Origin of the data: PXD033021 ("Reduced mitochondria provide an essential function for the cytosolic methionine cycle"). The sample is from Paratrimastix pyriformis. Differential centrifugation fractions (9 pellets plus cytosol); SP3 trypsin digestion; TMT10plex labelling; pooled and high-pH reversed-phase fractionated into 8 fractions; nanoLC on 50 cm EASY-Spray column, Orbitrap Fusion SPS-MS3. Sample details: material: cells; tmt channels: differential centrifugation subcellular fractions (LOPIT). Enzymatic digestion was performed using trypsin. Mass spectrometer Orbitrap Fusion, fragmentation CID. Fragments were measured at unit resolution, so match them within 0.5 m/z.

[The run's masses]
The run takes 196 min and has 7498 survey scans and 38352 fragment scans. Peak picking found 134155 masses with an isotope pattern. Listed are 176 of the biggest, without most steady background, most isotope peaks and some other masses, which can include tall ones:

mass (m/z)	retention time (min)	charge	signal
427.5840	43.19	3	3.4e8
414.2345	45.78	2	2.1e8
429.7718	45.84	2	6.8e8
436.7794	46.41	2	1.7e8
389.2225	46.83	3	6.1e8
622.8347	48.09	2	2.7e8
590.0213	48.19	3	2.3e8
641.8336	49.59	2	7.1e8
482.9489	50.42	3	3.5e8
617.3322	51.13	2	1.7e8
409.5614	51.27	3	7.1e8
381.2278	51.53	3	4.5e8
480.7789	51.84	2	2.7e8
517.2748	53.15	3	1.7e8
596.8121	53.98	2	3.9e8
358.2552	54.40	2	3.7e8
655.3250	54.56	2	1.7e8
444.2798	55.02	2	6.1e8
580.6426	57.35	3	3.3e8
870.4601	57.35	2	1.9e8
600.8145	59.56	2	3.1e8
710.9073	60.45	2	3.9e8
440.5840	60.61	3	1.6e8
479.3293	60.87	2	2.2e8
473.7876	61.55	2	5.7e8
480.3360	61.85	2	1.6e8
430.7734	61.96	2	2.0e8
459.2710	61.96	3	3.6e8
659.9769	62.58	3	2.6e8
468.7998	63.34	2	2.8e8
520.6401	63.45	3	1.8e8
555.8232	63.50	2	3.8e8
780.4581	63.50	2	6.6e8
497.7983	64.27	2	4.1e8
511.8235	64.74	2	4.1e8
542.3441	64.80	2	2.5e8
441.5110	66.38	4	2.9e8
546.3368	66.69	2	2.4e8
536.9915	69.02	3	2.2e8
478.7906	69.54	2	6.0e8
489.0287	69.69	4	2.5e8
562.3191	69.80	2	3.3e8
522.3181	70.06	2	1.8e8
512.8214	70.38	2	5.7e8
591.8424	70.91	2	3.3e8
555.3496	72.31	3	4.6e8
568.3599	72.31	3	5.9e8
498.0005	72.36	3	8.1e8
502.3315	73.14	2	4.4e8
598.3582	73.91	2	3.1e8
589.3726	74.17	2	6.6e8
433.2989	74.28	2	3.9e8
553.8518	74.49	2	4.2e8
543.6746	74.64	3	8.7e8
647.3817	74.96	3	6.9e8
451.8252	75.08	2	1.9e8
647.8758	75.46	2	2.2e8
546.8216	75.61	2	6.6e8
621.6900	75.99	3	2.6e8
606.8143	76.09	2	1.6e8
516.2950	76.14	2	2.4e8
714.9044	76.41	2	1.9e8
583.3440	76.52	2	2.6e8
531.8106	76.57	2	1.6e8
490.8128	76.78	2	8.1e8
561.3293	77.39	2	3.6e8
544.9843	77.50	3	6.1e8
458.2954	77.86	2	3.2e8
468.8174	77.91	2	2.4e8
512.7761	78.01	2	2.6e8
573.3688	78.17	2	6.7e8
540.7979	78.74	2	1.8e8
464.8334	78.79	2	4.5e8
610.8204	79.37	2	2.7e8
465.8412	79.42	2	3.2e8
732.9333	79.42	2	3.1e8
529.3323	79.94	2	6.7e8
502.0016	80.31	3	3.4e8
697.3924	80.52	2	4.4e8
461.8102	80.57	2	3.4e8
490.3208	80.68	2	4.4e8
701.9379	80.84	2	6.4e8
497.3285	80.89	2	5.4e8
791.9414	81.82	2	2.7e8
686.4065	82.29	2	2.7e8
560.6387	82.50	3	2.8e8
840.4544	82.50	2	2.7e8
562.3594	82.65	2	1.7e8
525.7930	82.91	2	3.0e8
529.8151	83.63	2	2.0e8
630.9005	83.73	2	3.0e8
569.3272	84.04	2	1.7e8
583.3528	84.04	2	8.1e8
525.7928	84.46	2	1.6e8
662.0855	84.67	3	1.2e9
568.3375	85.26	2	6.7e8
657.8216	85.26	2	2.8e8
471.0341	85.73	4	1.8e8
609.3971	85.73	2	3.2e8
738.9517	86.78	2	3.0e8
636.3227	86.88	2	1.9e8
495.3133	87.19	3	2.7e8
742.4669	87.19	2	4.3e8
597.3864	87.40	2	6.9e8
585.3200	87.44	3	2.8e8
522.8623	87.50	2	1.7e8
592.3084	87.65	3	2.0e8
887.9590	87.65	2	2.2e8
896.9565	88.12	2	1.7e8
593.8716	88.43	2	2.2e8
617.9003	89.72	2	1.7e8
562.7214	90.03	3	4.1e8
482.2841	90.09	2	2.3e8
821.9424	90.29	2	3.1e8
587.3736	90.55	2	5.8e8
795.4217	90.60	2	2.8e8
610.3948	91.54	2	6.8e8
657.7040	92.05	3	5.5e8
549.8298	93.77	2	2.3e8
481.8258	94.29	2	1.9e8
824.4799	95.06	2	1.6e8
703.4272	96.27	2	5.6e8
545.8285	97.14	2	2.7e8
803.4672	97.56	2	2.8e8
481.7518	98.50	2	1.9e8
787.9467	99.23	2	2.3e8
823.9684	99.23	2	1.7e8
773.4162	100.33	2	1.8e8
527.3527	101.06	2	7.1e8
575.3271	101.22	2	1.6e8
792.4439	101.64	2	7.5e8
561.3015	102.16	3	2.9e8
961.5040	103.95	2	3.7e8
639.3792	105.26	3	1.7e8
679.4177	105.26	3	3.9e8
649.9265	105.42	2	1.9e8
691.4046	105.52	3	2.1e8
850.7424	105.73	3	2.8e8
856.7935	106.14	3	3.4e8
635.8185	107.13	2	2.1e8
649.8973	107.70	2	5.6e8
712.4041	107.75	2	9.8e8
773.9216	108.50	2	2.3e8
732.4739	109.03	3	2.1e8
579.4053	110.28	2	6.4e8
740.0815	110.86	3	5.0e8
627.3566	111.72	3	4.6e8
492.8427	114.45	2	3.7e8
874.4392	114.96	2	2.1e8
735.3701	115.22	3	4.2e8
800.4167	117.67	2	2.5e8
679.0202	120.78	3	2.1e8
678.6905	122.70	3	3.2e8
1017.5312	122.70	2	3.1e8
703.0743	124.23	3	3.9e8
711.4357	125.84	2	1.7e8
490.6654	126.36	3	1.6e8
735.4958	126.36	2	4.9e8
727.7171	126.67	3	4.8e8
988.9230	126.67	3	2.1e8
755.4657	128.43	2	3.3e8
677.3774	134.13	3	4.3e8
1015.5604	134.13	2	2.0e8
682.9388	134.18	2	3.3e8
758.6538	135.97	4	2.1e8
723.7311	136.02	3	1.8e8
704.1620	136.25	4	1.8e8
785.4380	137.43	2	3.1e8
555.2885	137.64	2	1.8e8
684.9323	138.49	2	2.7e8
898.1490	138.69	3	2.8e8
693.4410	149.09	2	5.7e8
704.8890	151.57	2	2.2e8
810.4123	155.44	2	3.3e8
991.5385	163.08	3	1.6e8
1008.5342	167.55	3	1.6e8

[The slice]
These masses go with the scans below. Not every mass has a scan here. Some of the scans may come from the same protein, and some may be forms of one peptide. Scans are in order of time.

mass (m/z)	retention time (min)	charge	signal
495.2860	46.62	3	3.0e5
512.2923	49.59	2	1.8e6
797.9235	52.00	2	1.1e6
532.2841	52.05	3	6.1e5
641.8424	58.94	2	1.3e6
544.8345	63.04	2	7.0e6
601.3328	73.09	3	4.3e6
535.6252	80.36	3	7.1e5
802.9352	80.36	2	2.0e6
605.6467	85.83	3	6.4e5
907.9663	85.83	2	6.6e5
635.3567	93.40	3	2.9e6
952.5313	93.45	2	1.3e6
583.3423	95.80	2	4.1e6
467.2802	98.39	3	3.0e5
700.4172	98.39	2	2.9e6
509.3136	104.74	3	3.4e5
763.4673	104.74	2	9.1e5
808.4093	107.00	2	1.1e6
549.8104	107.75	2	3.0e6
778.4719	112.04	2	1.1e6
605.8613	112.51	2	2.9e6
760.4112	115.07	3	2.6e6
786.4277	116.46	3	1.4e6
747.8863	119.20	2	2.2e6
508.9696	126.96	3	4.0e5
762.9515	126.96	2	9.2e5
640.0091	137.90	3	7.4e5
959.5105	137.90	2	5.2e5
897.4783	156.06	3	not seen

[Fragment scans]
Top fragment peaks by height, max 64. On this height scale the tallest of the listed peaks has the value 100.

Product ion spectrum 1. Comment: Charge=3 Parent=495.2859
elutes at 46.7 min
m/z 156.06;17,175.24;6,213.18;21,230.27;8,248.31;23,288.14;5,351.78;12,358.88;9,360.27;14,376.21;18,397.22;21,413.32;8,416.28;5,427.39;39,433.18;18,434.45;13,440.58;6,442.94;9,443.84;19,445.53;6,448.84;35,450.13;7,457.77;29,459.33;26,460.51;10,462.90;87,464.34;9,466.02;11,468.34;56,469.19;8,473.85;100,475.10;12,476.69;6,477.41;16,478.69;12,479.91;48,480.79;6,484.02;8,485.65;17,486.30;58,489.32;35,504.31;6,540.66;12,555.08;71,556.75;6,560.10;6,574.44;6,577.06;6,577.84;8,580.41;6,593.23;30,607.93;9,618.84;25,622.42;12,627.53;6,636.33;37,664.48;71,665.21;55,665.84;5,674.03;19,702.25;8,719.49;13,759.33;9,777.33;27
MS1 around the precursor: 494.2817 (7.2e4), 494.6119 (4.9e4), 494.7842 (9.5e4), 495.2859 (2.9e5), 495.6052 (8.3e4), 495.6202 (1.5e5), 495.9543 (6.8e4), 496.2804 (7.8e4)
Fragment annotation: -
Match: no peptide assigned

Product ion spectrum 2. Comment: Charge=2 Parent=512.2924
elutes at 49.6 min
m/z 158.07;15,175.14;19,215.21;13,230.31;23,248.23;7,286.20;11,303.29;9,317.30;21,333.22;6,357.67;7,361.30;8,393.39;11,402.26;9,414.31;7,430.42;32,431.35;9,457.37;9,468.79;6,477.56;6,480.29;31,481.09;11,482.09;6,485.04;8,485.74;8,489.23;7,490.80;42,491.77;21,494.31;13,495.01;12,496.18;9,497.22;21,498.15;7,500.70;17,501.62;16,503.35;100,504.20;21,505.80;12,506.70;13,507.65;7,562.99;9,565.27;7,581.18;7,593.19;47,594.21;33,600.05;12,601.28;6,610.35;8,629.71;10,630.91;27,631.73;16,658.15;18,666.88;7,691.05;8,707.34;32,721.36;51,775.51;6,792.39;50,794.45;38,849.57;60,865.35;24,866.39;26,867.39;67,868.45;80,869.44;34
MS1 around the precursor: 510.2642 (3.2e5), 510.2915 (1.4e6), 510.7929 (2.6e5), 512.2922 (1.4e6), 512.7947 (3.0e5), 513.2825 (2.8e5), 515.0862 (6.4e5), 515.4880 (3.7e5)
Fragment annotation: y1-NH3 = 158.07; y1 = 175.14; y3-NH3 = 286.20; y3 = 303.29; b1 = 317.30; a2 = 402.26; y4-NH3 = 414.31; b2 = 430.42; p-H2O++ = 503.35; a3 = 565.27; b3 = 593.19; y5 = 594.21; y6 = 707.34; b4 = 721.36; b5-NH3 = 775.51; b5 = 792.39; b6 = 849.57
Match: [TMT6plex]-SLYQAGR
Certainty: 98%
From: tRNA (guanine(26)-N(2))-dimethyltransferase (PAPYR_1774, A0ABQ8UWD1)

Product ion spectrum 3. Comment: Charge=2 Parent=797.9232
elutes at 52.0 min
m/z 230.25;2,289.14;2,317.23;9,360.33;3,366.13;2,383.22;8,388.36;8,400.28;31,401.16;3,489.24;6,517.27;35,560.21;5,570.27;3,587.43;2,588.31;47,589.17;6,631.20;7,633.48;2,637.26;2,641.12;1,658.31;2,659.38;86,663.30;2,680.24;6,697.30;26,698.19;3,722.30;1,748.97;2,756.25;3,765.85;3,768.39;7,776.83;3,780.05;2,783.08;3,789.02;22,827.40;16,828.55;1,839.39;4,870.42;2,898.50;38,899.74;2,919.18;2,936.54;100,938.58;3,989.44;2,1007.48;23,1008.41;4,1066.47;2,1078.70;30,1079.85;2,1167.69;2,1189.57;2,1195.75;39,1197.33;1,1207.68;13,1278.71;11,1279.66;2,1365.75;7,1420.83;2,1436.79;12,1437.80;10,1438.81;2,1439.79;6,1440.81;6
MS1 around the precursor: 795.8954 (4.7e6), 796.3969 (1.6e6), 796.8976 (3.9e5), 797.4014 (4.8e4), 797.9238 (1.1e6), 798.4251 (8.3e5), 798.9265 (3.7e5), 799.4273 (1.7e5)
Fragment annotation: b1 = 317.23; a2 = 360.33; y3-NH3 = 383.22; b2 = 388.36; y3 = 400.28; y3 13C = 401.16; a3 = 489.24; b3 = 517.27; a4 = 560.21; b4-H2O = 570.27; b4 = 588.31; b4 13C = 589.17; b5 = 659.38; y6 = 697.30; y6 13C = 698.19; y7 = 768.39; p-H2O++ = 789.02; b7 = 827.40; b7 13C = 828.55; y8 = 839.39; a8 = 870.42; b8 = 898.50; y9 = 936.54; y10 = 1007.48; y10 13C = 1008.41; y11 = 1078.70; y11 13C = 1079.85; y12-H2O = 1189.57; b11 = 1195.75; y12 = 1207.68; y13 = 1278.71; y13 13C = 1279.66; b13 = 1420.83
Match: [TMT6plex]-SAEAAPAAPAEPQR
Certainty: 99%
From: Acyl-CoA-binding protein (PAPYR_9084, A0ABQ8U9A5)

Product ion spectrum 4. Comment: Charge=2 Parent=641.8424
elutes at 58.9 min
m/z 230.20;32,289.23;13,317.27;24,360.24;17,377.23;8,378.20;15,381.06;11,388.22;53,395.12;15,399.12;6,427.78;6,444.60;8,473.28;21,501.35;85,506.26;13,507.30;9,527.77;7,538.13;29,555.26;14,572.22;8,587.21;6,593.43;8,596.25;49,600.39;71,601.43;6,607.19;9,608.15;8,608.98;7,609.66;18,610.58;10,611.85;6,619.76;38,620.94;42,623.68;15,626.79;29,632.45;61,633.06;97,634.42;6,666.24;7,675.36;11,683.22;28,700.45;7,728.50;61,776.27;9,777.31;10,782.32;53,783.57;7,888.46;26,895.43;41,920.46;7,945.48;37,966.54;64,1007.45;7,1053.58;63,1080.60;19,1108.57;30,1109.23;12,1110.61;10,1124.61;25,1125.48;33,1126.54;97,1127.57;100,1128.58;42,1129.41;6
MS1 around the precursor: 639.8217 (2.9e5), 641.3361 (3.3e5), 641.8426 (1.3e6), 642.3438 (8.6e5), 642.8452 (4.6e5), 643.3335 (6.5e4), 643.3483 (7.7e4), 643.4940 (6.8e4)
Fragment annotation: a1 = 289.23; b1 = 317.27; a2 = 360.24; y3-H2O = 377.23; y3-NH3 = 378.20; b2 = 388.22; y3 = 395.12; a3 = 473.28; b3 = 501.35; y4-NH3 = 538.13; y4 = 555.26; b4 = 600.39; b4 13C = 601.43; p-H2O++ = 633.06; y5-NH3 = 666.24; y5 = 683.22; a5 = 700.45; b5 = 728.50; y6 = 782.32; b6 = 888.46; y7 = 895.43; b7 = 945.48; y8 = 966.54; a8 = 1080.60; b8 = 1108.57
Match: [TMT6plex]-SAIVQC[Carbamidomethyl]GYR
Certainty: 99%
From: tRNA (guanine(26)-N(2))-dimethyltransferase (PAPYR_1774, A0ABQ8UWD1)

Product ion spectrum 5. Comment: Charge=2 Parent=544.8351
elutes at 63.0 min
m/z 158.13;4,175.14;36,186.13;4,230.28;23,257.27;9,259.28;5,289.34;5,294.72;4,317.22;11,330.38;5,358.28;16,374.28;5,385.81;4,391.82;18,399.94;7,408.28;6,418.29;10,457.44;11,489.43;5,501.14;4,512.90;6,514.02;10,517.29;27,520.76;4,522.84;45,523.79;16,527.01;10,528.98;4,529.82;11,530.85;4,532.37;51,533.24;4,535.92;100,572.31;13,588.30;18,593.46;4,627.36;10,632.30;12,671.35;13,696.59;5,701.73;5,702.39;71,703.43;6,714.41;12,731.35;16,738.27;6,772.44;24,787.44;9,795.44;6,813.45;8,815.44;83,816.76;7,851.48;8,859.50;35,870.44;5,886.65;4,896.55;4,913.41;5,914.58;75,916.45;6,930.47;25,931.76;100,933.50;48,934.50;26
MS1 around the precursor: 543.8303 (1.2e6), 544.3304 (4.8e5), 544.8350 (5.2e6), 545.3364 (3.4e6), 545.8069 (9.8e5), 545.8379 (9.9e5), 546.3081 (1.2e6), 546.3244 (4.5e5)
Fragment annotation: y1-NH3 = 158.13; y1 = 175.14; a1 = 330.38; b1 = 358.28; b2 = 457.44; p-H2O++ = 535.92; b4 = 627.36; y6 = 632.30; b5 = 714.41; y7 = 731.35; b6-H2O = 795.44; b6 = 813.45; a7 = 886.65; b7-H2O = 896.55; b7 = 914.58
Match: [TMT6plex]-QVGISVTR
Certainty: 85%
Competing matches: [TMT6plex]-SSLALNVR (prob. 5%)
Different peptides fit this precursor.
From: Proteasome-associated protein ECM29 (PAPYR_4887, A0ABQ8UJV9)

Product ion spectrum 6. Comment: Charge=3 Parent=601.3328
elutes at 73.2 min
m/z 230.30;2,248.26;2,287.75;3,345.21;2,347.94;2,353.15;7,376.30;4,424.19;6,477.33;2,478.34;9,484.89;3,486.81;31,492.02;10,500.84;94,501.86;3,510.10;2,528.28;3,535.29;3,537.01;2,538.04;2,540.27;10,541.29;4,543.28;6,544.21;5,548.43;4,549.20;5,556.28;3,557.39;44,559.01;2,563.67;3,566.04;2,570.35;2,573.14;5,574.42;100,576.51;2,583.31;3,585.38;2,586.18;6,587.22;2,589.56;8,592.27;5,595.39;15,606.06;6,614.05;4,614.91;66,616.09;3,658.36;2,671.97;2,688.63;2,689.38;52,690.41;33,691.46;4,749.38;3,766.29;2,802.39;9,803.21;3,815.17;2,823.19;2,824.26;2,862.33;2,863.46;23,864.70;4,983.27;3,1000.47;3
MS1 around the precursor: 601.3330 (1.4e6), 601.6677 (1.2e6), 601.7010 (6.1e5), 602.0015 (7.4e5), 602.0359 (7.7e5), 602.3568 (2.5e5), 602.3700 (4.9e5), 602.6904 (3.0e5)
Fragment annotation: y1 = 376.30; y2 = 477.33; b6-H2O++ = 492.02; b6++ = 500.84; b7++ = 557.39; y3 = 574.42; p-H2O+++ = 595.39; b8++ = 614.91; y4 = 689.38; b4 = 749.38; y5 = 802.39; y5 13C = 803.21; b5 = 863.46; b6 = 1000.47
Match: [TMT6plex]-NLEYNHIDPTK[TMT6plex]
Certainty: 99%
From: tRNA (guanine(26)-N(2))-dimethyltransferase (PAPYR_1774, A0ABQ8UWD1)

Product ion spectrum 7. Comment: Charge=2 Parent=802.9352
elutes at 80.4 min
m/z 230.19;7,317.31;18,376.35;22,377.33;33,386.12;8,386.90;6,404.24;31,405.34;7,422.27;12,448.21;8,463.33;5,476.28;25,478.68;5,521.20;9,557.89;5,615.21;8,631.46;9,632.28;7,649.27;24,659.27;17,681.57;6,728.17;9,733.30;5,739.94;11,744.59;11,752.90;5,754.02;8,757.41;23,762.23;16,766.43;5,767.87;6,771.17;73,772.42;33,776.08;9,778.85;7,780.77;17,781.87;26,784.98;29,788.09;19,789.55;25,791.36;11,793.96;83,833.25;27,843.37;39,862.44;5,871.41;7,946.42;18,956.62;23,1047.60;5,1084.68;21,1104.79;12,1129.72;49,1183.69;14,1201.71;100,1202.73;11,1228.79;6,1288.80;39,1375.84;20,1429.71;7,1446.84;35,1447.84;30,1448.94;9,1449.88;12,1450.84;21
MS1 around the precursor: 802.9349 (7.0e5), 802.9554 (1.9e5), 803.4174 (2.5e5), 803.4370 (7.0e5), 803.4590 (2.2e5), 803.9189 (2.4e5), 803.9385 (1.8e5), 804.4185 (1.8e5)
Fragment annotation: b1 = 317.31; a2 = 376.35; b2-H2O = 386.12; b2 = 404.24; b2 13C = 405.34; y3 = 422.27; y4 = 521.20; a5 or y5-H2O = 631.46; y5 = 649.27; b5 = 659.27; y6 = 762.23; b6 = 772.42; p-H2O++ = 793.96; y7 = 833.25; b7 = 843.37; y8 = 946.42; b8 = 956.62; y9 = 1047.60; b9 = 1084.68; y10 = 1104.79; b10 = 1183.69; y11 = 1201.71; y11 13C = 1202.73; y12 = 1288.80
Match: [TMT6plex]-SSPGTIAIQVC[Carbamidomethyl]SR
Certainty: 99%
From: very-long-chain (3R)-3-hydroxyacyl-CoA dehydratase (PAPYR_2435, A0ABQ8UVI1)

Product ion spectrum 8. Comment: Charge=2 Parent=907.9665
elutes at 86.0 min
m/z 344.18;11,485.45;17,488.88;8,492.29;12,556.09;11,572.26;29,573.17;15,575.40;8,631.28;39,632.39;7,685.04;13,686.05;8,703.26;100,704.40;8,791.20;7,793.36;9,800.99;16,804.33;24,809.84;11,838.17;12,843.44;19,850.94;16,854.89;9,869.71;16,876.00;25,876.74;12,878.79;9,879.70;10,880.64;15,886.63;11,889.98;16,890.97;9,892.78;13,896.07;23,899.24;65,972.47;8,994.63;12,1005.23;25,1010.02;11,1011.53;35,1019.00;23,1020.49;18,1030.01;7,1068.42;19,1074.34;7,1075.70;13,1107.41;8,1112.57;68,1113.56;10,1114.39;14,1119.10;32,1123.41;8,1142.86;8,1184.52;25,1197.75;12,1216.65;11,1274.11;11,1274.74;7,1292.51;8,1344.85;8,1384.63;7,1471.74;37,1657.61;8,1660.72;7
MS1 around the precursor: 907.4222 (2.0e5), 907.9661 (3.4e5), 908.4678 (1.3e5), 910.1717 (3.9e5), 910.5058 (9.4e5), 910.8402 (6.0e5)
Fragment annotation: b1 = 344.18; y5 = 631.28; y5 13C = 632.39; b4 = 703.26; b4 13C = 704.40; b5 = 804.33; y7 = 843.44; p-H2O++ = 899.24; b7 = 972.47; y9 = 1011.53; y10 = 1112.57; y10 13C = 1113.56; b9 = 1184.52; b11 = 1384.63; y13 = 1471.74
Match: [TMT6plex]-NPFDTPAPDTVQQR
Certainty: 90%
From: Uncharacterized protein (PAPYR_8975, A0ABQ8U9G1)

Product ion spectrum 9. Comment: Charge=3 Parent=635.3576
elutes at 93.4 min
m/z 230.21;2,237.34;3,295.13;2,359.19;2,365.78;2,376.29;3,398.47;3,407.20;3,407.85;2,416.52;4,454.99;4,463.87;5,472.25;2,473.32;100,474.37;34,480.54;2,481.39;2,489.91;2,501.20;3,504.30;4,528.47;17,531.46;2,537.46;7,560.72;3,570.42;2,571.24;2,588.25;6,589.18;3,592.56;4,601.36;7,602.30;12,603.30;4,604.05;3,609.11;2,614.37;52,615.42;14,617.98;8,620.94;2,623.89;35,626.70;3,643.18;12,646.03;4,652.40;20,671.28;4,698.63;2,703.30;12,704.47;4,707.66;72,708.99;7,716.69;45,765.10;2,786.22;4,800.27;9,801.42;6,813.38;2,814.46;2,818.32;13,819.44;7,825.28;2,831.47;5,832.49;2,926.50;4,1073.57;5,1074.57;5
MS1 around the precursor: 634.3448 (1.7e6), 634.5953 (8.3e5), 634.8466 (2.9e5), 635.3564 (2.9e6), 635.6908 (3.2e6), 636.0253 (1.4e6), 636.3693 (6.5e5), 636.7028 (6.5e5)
Fragment annotation: y1 = 376.29; b7++ = 463.87; y2 = 473.32; y2 13C = 474.37; b3 = 501.20; b8-H2O++ = 528.47; b8++ = 537.46; b9++ = 601.36; y3 = 602.30; y3 13C = 603.30; b4 = 614.37; b4 13C = 615.42; b10-H2O++ = 643.18; y9++ = 646.03; y4 = 703.30; y4 13C = 704.47; b11-H2O++ = 707.66; b11++ = 716.69; y5-NH3 = 814.46; y5 = 831.47; y5 13C = 832.49; b7 = 926.50; b8 = 1073.57; b8 13C = 1074.57
Match: [TMT6plex]-EAAIPNTFQTEPK[TMT6plex]
Certainty: 99%
From: Dynein outer arm light chain (PAPYR_3749, A0ABQ8ULG1)

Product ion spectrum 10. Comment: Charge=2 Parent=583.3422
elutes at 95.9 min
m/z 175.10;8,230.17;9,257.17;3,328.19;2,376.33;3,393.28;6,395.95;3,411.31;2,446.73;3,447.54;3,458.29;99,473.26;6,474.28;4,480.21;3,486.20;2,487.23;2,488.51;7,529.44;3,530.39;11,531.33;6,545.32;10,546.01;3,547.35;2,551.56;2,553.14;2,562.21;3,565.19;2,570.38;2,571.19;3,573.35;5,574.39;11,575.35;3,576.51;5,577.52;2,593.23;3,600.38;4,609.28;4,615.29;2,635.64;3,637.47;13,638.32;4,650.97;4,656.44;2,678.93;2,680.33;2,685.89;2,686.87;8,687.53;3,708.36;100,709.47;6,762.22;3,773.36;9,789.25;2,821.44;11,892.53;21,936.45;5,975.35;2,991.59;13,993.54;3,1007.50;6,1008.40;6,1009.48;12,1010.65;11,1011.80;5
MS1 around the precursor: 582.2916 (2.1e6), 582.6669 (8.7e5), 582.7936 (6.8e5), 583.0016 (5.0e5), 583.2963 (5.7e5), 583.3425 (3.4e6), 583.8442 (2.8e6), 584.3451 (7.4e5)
Fragment annotation: y1 = 175.10; y2-NH3 = 257.17; y3-NH3 = 328.19; b1 = 393.28; y4 = 458.29; b2 = 480.21; y5 = 573.35; p-H2O++ = 574.39; b4 = 708.36; b4 13C = 709.47; y7 = 773.36; b5 = 821.44; b6 = 892.53; b7 = 991.59
Match: [TMT6plex]-YSLDLAVR
Certainty: 99%
From: Aminopeptidase M1-D (PAPYR_6207, A0ABQ8UFP6)

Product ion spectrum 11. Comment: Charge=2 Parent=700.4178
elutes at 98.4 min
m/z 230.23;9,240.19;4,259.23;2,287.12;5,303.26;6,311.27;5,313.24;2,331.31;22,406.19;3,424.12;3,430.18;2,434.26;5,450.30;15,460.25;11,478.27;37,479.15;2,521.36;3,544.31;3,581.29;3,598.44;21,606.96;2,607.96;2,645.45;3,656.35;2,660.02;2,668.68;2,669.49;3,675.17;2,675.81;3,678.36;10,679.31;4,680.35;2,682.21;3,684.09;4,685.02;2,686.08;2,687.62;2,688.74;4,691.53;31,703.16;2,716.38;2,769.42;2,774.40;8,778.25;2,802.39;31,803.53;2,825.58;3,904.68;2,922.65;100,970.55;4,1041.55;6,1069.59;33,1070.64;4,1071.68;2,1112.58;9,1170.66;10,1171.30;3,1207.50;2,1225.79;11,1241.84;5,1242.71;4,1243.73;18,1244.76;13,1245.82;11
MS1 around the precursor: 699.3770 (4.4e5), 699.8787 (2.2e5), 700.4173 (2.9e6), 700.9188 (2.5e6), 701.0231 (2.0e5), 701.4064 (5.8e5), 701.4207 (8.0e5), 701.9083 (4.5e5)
Fragment annotation: a1 = 303.26; b1 = 331.31; y4 = 430.18; a2 = 450.30; b2-H2O = 460.25; b2 = 478.27; b2 13C = 479.15; y6-NH3 = 581.29; y6 = 598.44; p-H2O++ = 691.53; a5 = 774.40; b5 = 802.39; b5 13C = 803.53; y8 = 825.58; y9 = 922.65; b7 = 970.55; b8 = 1041.55; y10 = 1069.59; y10 13C = 1070.64; b9 = 1112.58; b10 = 1225.79
Match: [TMT6plex]-TFPQVPAAAIR
Certainty: 99%
From: tRNA (guanine(26)-N(2))-dimethyltransferase (PAPYR_1774, A0ABQ8UWD1)

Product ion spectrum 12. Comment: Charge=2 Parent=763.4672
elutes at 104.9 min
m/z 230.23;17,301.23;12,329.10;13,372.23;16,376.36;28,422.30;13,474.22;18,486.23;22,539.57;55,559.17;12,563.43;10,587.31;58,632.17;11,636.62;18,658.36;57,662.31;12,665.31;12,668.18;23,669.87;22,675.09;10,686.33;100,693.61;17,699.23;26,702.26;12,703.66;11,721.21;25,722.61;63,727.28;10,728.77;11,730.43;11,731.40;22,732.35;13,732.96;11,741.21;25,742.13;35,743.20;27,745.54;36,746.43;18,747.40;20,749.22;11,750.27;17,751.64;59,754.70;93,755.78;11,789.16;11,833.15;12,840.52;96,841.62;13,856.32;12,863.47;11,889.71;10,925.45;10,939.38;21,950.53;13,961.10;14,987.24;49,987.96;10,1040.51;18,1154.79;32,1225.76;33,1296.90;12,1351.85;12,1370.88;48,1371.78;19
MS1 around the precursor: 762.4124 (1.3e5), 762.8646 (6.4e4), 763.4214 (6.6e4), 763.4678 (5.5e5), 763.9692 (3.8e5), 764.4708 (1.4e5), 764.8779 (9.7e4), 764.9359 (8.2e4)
Fragment annotation: b1 = 301.23; b2 = 372.23; b3 = 486.23; a4 = 559.17; b4 = 587.31; a5 = 658.36; b5 = 686.33; p-H2O++ = 754.70; y8 = 840.52; y8 13C = 841.62; b8 = 925.45; y9 = 939.38; y10 = 1040.51; y11 = 1154.79; y12 = 1225.76; b12 = 1351.85
Match: [TMT6plex]-AANTVPAAVTLLR
Certainty: 99%
From: Proteasome-associated protein ECM29 (PAPYR_4887, A0ABQ8UJV9)

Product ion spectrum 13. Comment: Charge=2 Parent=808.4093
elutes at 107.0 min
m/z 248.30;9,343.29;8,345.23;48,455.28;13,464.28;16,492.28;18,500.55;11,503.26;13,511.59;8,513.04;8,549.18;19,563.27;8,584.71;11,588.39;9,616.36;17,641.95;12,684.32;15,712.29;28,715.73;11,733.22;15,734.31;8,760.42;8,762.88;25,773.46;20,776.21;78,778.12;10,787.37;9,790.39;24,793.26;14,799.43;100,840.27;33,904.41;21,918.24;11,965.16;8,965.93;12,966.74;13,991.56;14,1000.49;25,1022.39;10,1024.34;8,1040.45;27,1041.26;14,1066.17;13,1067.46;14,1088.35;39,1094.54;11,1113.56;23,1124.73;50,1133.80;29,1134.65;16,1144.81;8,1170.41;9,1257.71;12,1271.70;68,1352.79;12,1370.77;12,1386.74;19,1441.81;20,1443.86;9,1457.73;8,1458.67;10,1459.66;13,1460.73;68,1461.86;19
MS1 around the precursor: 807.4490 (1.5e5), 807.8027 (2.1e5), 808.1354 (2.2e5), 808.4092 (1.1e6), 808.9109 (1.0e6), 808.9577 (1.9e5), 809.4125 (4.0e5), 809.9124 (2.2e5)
Fragment annotation: b1 = 345.23; a2 = 464.28; b2 = 492.28; y5 = 503.26; b3 = 549.18; y10++ = 563.27; y6 = 616.36; a4 = 684.32; b4 = 712.29; y7 = 776.21; p-H2O++ = 799.43; b5 = 840.27; y8 = 904.41; b6 = 1000.49; y9 = 1067.46; b7 = 1113.56; y10 = 1124.73; b8 = 1170.41; b9 = 1257.71; y11 = 1271.70; b10-H2O = 1352.79; b10 = 1370.77; b11 = 1441.81
Match: [TMT6plex]-DFGYQC[Carbamidomethyl]LGSLAR
Certainty: 99%
From: Proteasome-associated protein ECM29 (PAPYR_4887, A0ABQ8UJV9)

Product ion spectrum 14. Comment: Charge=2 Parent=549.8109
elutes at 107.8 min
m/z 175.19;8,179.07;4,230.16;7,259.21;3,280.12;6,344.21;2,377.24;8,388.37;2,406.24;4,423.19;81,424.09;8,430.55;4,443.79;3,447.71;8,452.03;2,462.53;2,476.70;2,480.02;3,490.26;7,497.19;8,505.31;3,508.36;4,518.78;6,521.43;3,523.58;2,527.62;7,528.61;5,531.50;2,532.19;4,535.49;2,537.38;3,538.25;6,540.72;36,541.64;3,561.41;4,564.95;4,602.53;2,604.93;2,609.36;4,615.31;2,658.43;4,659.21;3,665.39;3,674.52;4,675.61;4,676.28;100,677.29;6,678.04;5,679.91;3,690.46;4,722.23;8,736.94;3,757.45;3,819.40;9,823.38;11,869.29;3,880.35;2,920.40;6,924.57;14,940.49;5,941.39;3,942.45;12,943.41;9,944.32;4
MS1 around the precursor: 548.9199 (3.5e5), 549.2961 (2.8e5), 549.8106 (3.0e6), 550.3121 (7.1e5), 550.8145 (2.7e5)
Fragment annotation: y1 = 175.19; b1 = 377.24; y3-NH3 = 406.24; y3 = 423.19; y3 13C = 424.09; b2 = 490.26; y4 = 538.25; p-H2O++ = 540.72; b3 = 561.41; b4-H2O = 658.43; b4 = 676.28; b4 13C = 677.29; b5 = 823.38; b6 = 924.57
Match: [TMT6plex]-FLADFTR
Certainty: 99%
From: Aminopeptidase M1-D (PAPYR_6207, A0ABQ8UFP6)

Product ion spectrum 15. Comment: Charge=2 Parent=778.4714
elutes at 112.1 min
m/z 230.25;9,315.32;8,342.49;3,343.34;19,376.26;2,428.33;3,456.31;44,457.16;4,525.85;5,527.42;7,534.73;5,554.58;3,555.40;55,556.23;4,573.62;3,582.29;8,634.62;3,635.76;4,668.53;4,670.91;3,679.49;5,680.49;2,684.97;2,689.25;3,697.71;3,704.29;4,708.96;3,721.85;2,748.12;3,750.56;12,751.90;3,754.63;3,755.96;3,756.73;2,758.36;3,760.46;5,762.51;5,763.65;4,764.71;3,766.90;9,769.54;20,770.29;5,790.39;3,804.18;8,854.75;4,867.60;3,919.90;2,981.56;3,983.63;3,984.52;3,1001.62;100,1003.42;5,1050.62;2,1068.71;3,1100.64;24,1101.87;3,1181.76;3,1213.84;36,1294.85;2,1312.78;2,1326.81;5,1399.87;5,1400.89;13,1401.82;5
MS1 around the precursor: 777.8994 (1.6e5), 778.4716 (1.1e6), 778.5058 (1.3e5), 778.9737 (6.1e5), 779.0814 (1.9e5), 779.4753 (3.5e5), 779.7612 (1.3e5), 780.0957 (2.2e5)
Fragment annotation: a1 = 315.32; b1 = 343.34; a2 = 428.33; b2 = 456.31; b2 13C = 457.16; a3 = 527.42; b3 = 555.40; b3 13C = 556.23; b4-H2O = 634.62; b5 = 766.90; p-H2O++ = 769.54; y7 = 790.39; b6 = 867.60; b7 = 981.56; y9-H2O = 983.63; y9 = 1001.62; b8-H2O = 1050.62; b8 = 1068.71; y10 = 1100.64; b9 = 1181.76; y11 = 1213.84; b10 = 1294.85
Match: [TMT6plex]-ILVPNTNSLISR
Certainty: 99%
From: Proteasome-associated protein ECM29 (PAPYR_4887, A0ABQ8UJV9)

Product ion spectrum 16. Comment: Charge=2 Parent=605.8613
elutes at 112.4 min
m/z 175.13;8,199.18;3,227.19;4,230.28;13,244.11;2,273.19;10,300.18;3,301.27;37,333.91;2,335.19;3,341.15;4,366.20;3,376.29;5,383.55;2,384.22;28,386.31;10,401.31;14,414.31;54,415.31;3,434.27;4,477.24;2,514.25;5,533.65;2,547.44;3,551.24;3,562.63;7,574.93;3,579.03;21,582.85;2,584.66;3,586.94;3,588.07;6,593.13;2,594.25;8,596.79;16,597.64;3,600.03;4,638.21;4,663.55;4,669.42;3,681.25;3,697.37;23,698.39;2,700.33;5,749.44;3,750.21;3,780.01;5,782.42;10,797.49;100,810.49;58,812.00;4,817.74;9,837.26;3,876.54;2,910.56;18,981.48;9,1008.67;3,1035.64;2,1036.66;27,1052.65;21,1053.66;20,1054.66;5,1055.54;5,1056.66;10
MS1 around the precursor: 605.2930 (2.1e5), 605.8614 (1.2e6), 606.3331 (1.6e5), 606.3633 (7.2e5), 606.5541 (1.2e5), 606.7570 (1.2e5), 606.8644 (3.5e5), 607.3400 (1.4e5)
Fragment annotation: y1 = 175.13; a1 = 273.19; b1 = 301.27; y3-NH3 = 384.22; a2 = 386.31; y3 = 401.31; b2 = 414.31; b2 13C = 415.31; y4 = 514.25; p-H2O++ = 596.79; a4 = 669.42; b4 = 697.37; b4 13C = 698.39; y5 = 700.33; y6 = 797.49; b5 = 810.49; y7 = 910.56; a7 = 1008.67; b7 = 1036.66
Match: [TMT6plex]-ALPWLPER
Certainty: 99%
From: very-long-chain (3R)-3-hydroxyacyl-CoA dehydratase (PAPYR_2435, A0ABQ8UVI1)

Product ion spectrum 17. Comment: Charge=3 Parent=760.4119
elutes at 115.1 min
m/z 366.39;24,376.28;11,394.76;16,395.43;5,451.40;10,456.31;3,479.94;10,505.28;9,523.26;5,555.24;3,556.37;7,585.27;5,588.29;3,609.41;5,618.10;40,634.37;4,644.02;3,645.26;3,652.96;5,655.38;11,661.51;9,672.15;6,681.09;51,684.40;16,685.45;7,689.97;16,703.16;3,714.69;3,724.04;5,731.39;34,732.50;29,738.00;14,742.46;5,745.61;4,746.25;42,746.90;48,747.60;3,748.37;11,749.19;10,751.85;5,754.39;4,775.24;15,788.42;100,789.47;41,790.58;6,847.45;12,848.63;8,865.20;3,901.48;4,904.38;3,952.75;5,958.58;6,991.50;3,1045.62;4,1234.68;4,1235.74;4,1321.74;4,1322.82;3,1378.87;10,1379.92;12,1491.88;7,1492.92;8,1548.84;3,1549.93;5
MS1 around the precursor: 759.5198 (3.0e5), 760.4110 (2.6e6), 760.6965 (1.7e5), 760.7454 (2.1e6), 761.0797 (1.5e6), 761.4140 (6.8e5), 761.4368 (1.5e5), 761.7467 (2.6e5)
Fragment annotation: y4++ = 366.39; y1 = 376.28; y5++ = 394.76; y6++ = 451.40; b2 = 456.31; y7++ = 479.94; y2 = 505.28; y8++ = 523.26; b3 = 585.27; y9++ = 588.29; b9++ = 618.10; y3 = 634.37; b10++ = 661.51; b11-H2O++ = 681.09; b4 = 684.40; b4 13C = 685.45; b11++ = 689.97; y4 = 731.39; b12++ = 746.90; p-H2O+++ = 754.39; b13++ = 775.24; y5 = 788.42; y5 13C = 789.47; b5 = 847.45; b5 13C = 848.63; y6 = 901.48; y7 = 958.58; b7 = 991.50; y8 = 1045.62; b9 = 1234.68; b10 = 1321.74; b10 13C = 1322.82; b11 = 1378.87; b12 = 1491.88; b13 = 1548.84
Match: [TMT6plex]-LLEVYGSNESGIGPEEK[TMT6plex]
Certainty: 99%
From: Aminopeptidase M1-D (PAPYR_6207, A0ABQ8UFP6)

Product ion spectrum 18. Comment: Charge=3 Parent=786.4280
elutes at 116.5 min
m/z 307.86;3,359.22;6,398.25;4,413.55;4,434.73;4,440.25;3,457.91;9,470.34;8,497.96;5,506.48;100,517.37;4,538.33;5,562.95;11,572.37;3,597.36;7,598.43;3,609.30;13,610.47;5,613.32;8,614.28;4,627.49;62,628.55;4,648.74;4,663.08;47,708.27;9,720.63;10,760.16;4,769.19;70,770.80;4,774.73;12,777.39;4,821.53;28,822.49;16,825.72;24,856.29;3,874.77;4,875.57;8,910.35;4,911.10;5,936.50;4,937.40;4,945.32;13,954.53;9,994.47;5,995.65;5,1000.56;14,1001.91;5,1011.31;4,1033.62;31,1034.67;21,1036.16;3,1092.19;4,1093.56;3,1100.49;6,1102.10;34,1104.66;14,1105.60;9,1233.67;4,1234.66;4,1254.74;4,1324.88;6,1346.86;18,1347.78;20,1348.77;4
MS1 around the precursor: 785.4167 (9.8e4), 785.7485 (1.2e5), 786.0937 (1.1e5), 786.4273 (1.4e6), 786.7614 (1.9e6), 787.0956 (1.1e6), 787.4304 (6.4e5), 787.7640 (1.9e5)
Fragment annotation: b3++ = 307.86; b1 = 359.22; b7++ = 506.48; y9++ = 517.37; y4 = 538.33; b8++ = 562.95; b3-NH3 = 597.36; b3-NH3 13C = 598.43; y5 = 609.30; y5 13C = 610.47; b9++ = 627.49; b10++ = 663.08; y6 = 708.27; b12++ = 769.19; y7 = 821.53; y7 13C = 822.49; b13++ or b5 = 825.72; y8 = 936.50; b16-H2O++ = 945.32; b7-NH3 = 994.47; y9 = 1033.62; y9 13C = 1034.67; b18++ = 1092.19; y10 = 1104.66; y10 13C = 1105.60; y11 = 1233.67; y11 13C = 1234.66; b10 = 1324.88; y12 = 1346.86; y12 13C = 1347.78
Match: [TMT6plex]-EVRPNADLEAPDLVASLYR
Certainty: 99%
From: Proteasome-associated protein ECM29 (PAPYR_4887, A0ABQ8UJV9)

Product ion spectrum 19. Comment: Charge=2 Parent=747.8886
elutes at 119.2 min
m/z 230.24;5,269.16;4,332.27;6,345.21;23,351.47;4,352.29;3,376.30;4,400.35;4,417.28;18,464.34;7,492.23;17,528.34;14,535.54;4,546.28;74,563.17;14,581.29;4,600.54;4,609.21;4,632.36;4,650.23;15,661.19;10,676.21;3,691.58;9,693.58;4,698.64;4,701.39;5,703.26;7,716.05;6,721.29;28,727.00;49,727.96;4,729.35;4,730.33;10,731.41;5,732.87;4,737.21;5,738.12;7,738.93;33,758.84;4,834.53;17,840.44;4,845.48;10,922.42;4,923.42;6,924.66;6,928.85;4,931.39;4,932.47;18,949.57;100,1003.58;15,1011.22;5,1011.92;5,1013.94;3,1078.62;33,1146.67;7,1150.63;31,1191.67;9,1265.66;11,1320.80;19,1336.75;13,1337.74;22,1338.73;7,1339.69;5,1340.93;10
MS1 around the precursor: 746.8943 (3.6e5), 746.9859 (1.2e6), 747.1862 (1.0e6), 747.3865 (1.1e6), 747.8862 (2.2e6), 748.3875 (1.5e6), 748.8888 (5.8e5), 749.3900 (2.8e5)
Fragment annotation: b1 = 345.21; y3-NH3 = 400.35; y3 = 417.28; a2 = 464.34; b2 = 492.23; y4-H2O = 528.34; y4 = 546.28; b3 = 563.17; b4-H2O = 632.36; b4 = 650.23; y5 = 661.19; b5-H2O = 703.26; b5 = 721.29; p-H2O++ = 738.93; b6 = 834.53; y7 = 845.48; b7-H2O = 931.39; y8 = 932.47; b7 = 949.57; y9 = 1003.58; b8 = 1078.62; y10 = 1150.63; b9 = 1191.67; b10 = 1320.80
Match: [TMT6plex]-DFASAIDELER
Certainty: 99%
From: Uncharacterized protein (PAPYR_8975, A0ABQ8U9G1)

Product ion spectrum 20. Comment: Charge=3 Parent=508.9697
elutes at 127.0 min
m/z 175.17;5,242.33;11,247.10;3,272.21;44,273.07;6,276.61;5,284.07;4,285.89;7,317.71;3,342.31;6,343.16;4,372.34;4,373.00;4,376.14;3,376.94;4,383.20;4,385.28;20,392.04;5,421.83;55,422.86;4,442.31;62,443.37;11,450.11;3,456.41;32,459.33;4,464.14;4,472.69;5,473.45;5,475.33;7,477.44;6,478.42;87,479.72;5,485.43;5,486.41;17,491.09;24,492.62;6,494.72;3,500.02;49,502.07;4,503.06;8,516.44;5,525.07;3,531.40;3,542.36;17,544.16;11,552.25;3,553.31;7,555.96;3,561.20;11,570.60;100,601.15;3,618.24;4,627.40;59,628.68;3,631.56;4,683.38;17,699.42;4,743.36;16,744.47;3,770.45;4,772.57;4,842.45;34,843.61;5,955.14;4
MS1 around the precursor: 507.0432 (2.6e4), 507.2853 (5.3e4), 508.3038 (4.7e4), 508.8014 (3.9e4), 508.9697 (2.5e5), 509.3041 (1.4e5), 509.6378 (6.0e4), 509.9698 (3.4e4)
Fragment annotation: y1 = 175.17; y2 = 272.21; y6++ = 342.31; y3 = 385.28; b6++ = 421.83; y4 = 442.31; y4 13C = 443.37; y8++ = 456.41; b7++ = 478.42; b3 = 485.43; b8++ = 542.36; y5 or b9++ = 570.60; b10++ = 627.40; y6 = 683.38; b5 = 743.36; b5 13C = 744.47; b6 = 842.45; b6 13C = 843.61
Match: [TMT6plex]-ALAEEVLQGLPR
Certainty: 99%
From: Proteasome-associated protein ECM29 (PAPYR_4887, A0ABQ8UJV9)

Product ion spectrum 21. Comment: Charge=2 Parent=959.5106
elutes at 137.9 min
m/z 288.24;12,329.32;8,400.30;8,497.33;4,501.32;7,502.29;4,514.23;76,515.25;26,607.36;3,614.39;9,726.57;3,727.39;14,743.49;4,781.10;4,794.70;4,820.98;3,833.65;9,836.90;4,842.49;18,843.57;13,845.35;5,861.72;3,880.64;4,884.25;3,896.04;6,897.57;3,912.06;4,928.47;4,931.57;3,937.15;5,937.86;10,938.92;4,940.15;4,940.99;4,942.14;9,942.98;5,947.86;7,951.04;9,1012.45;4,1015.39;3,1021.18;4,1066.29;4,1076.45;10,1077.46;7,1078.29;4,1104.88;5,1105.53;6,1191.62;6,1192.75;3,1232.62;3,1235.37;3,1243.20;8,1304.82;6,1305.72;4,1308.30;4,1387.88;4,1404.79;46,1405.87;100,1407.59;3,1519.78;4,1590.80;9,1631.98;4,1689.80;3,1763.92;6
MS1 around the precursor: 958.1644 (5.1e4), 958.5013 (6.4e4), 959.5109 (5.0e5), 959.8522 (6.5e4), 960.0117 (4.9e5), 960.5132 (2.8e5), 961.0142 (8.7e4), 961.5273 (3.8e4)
Fragment annotation: y2 = 288.24; b1 = 329.32; y4-NH3 = 497.33; b3 = 501.32; y4 = 514.23; y4 13C = 515.25; b4 = 614.39; b5 = 727.39; b6 = 842.49; y9 = 1076.45; y9 13C = 1077.46; y10 = 1191.62; y10 13C = 1192.75; b9 = 1232.62; y11 = 1304.82; y11 13C = 1305.72; b11-NH3 = 1387.88; b11 = 1404.79
Match: [TMT6plex]-VATLLDDFQGDPELR
Certainty: 99%
From: Proteasome-associated protein ECM29 (PAPYR_4887, A0ABQ8UJV9)

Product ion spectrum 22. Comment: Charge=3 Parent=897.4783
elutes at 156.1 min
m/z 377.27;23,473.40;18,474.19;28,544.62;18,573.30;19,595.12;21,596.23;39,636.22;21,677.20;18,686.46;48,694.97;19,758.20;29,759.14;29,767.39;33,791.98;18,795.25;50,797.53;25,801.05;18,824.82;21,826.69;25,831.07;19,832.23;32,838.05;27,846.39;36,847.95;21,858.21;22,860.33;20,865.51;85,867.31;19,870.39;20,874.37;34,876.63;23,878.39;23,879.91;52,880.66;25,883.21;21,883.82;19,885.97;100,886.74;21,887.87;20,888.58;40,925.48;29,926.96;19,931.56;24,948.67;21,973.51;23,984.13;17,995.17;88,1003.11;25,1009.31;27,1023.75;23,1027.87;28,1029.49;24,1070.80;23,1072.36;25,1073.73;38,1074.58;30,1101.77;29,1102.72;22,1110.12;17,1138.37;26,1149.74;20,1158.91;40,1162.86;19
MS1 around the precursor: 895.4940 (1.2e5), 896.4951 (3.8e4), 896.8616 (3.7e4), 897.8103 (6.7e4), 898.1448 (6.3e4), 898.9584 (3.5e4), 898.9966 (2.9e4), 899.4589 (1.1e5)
Fragment annotation: y13++ = 767.39; y14++ = 795.25; y15++ = 846.39; y16++ = 874.37; b15++ = 883.82; y8 = 925.48; b9 = 1101.77; b20++ = 1138.37; b10 = 1158.91
Match: [TMT6plex]-LLATMPSGTGPDFTM[Oxidation]PLEVALQR
Certainty: 80%
Competing matches: [TMT6plex]-LLATM[Oxidation]PSGTGPDFTMPLEVALQR (prob. 10%)
The peaks do not settle the modification site.
From: tRNA (guanine(26)-N(2))-dimethyltransferase (PAPYR_1774, A0ABQ8UWD1)

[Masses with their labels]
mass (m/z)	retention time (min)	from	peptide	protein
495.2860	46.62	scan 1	unknown	-
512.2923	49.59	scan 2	[TMT6plex]-SLYQAGR	tRNA (guanine(26)-N(2))-dimethyltransferase (A0ABQ8UWD1)
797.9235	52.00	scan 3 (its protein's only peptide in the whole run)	[TMT6plex]-SAEAAPAAPAEPQR	Acyl-CoA-binding protein (A0ABQ8U9A5) (rests on one peptide)
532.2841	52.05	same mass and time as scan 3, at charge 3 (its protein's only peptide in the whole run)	[TMT6plex]-SAEAAPAAPAEPQR	Acyl-CoA-binding protein (A0ABQ8U9A5) (rests on one peptide)
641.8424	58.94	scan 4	[TMT6plex]-SAIVQC[Carbamidomethyl]GYR	tRNA (guanine(26)-N(2))-dimethyltransferase (A0ABQ8UWD1)
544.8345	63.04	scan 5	[TMT6plex]-QVGISVTR	Proteasome-associated protein ECM29 (A0ABQ8UJV9)
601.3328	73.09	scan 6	[TMT6plex]-NLEYNHIDPTK[TMT6plex]	tRNA (guanine(26)-N(2))-dimethyltransferase (A0ABQ8UWD1)
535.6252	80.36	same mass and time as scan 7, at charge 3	[TMT6plex]-SSPGTIAIQVC[Carbamidomethyl]SR	very-long-chain (3R)-3-hydroxyacyl-CoA dehydratase (A0ABQ8UVI1)
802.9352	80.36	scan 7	[TMT6plex]-SSPGTIAIQVC[Carbamidomethyl]SR	very-long-chain (3R)-3-hydroxyacyl-CoA dehydratase (A0ABQ8UVI1)
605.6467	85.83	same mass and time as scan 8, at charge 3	[TMT6plex]-NPFDTPAPDTVQQR	Uncharacterized protein (A0ABQ8U9G1)
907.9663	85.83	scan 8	[TMT6plex]-NPFDTPAPDTVQQR	Uncharacterized protein (A0ABQ8U9G1)
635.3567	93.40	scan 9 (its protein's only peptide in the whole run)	[TMT6plex]-EAAIPNTFQTEPK[TMT6plex]	Dynein outer arm light chain (A0ABQ8ULG1) (rests on one peptide)
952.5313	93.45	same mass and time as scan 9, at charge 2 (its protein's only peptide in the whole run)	[TMT6plex]-EAAIPNTFQTEPK[TMT6plex]	Dynein outer arm light chain (A0ABQ8ULG1) (rests on one peptide)
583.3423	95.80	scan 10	[TMT6plex]-YSLDLAVR	Aminopeptidase M1-D (A0ABQ8UFP6)
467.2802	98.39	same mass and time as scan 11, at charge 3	[TMT6plex]-TFPQVPAAAIR	tRNA (guanine(26)-N(2))-dimethyltransferase (A0ABQ8UWD1)
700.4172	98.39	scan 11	[TMT6plex]-TFPQVPAAAIR	tRNA (guanine(26)-N(2))-dimethyltransferase (A0ABQ8UWD1)
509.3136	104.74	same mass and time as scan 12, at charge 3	[TMT6plex]-AANTVPAAVTLLR	Proteasome-associated protein ECM29 (A0ABQ8UJV9)
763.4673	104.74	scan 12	[TMT6plex]-AANTVPAAVTLLR	Proteasome-associated protein ECM29 (A0ABQ8UJV9)
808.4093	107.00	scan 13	[TMT6plex]-DFGYQC[Carbamidomethyl]LGSLAR	Proteasome-associated protein ECM29 (A0ABQ8UJV9)
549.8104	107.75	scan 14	[TMT6plex]-FLADFTR	Aminopeptidase M1-D (A0ABQ8UFP6)
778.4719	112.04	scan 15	[TMT6plex]-ILVPNTNSLISR	Proteasome-associated protein ECM29 (A0ABQ8UJV9)
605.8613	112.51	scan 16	[TMT6plex]-ALPWLPER	very-long-chain (3R)-3-hydroxyacyl-CoA dehydratase (A0ABQ8UVI1)
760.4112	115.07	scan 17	[TMT6plex]-LLEVYGSNESGIGPEEK[TMT6plex]	Aminopeptidase M1-D (A0ABQ8UFP6)
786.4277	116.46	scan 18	[TMT6plex]-EVRPNADLEAPDLVASLYR	Proteasome-associated protein ECM29 (A0ABQ8UJV9)
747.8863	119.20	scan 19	[TMT6plex]-DFASAIDELER	Uncharacterized protein (A0ABQ8U9G1)
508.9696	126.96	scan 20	[TMT6plex]-ALAEEVLQGLPR	Proteasome-associated protein ECM29 (A0ABQ8UJV9)
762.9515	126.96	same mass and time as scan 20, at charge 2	[TMT6plex]-ALAEEVLQGLPR	Proteasome-associated protein ECM29 (A0ABQ8UJV9)
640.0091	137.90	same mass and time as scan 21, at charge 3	[TMT6plex]-VATLLDDFQGDPELR	Proteasome-associated protein ECM29 (A0ABQ8UJV9)
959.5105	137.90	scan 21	[TMT6plex]-VATLLDDFQGDPELR	Proteasome-associated protein ECM29 (A0ABQ8UJV9)
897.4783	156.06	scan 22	[TMT6plex]-LLATMPSGTGPDFTM[Oxidation]PLEVALQR (site uncertain)	tRNA (guanine(26)-N(2))-dimethyltransferase (A0ABQ8UWD1)

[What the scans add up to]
- Scans 2, 4, 6, 11 and 22: 5 peptides of tRNA (guanine(26)-N(2))-dimethyltransferase (PAPYR_1774, A0ABQ8UWD1). These scans cover residues 139-149, 456-464, 505-511 and 614-647 of its 2475 residues.
- Scans 5, 12, 13, 15, 18, 20 and 21: 7 peptides of Proteasome-associated protein ECM29 (PAPYR_4887, A0ABQ8UJV9). These scans cover residues 264-282, 327-339, 480-491, 1271-1282, 1442-1449, 1497-1508 and 2212-2226 of its 2239 residues.
- Scans 7 and 16: 2 peptides of very-long-chain (3R)-3-hydroxyacyl-CoA dehydratase (PAPYR_2435, A0ABQ8UVI1). These scans cover residues 81-93 and 169-176 of its 227 residues.
- Scans 8 and 19: 2 peptides of Uncharacterized protein (PAPYR_8975, A0ABQ8U9G1). These scans cover residues 246-256 and 316-329 of its 454 residues.
- Scans 10, 14 and 17: 3 peptides of Aminopeptidase M1-D (PAPYR_6207, A0ABQ8UFP6). These scans cover residues 291-298, 302-308 and 844-860 of its 1061 residues.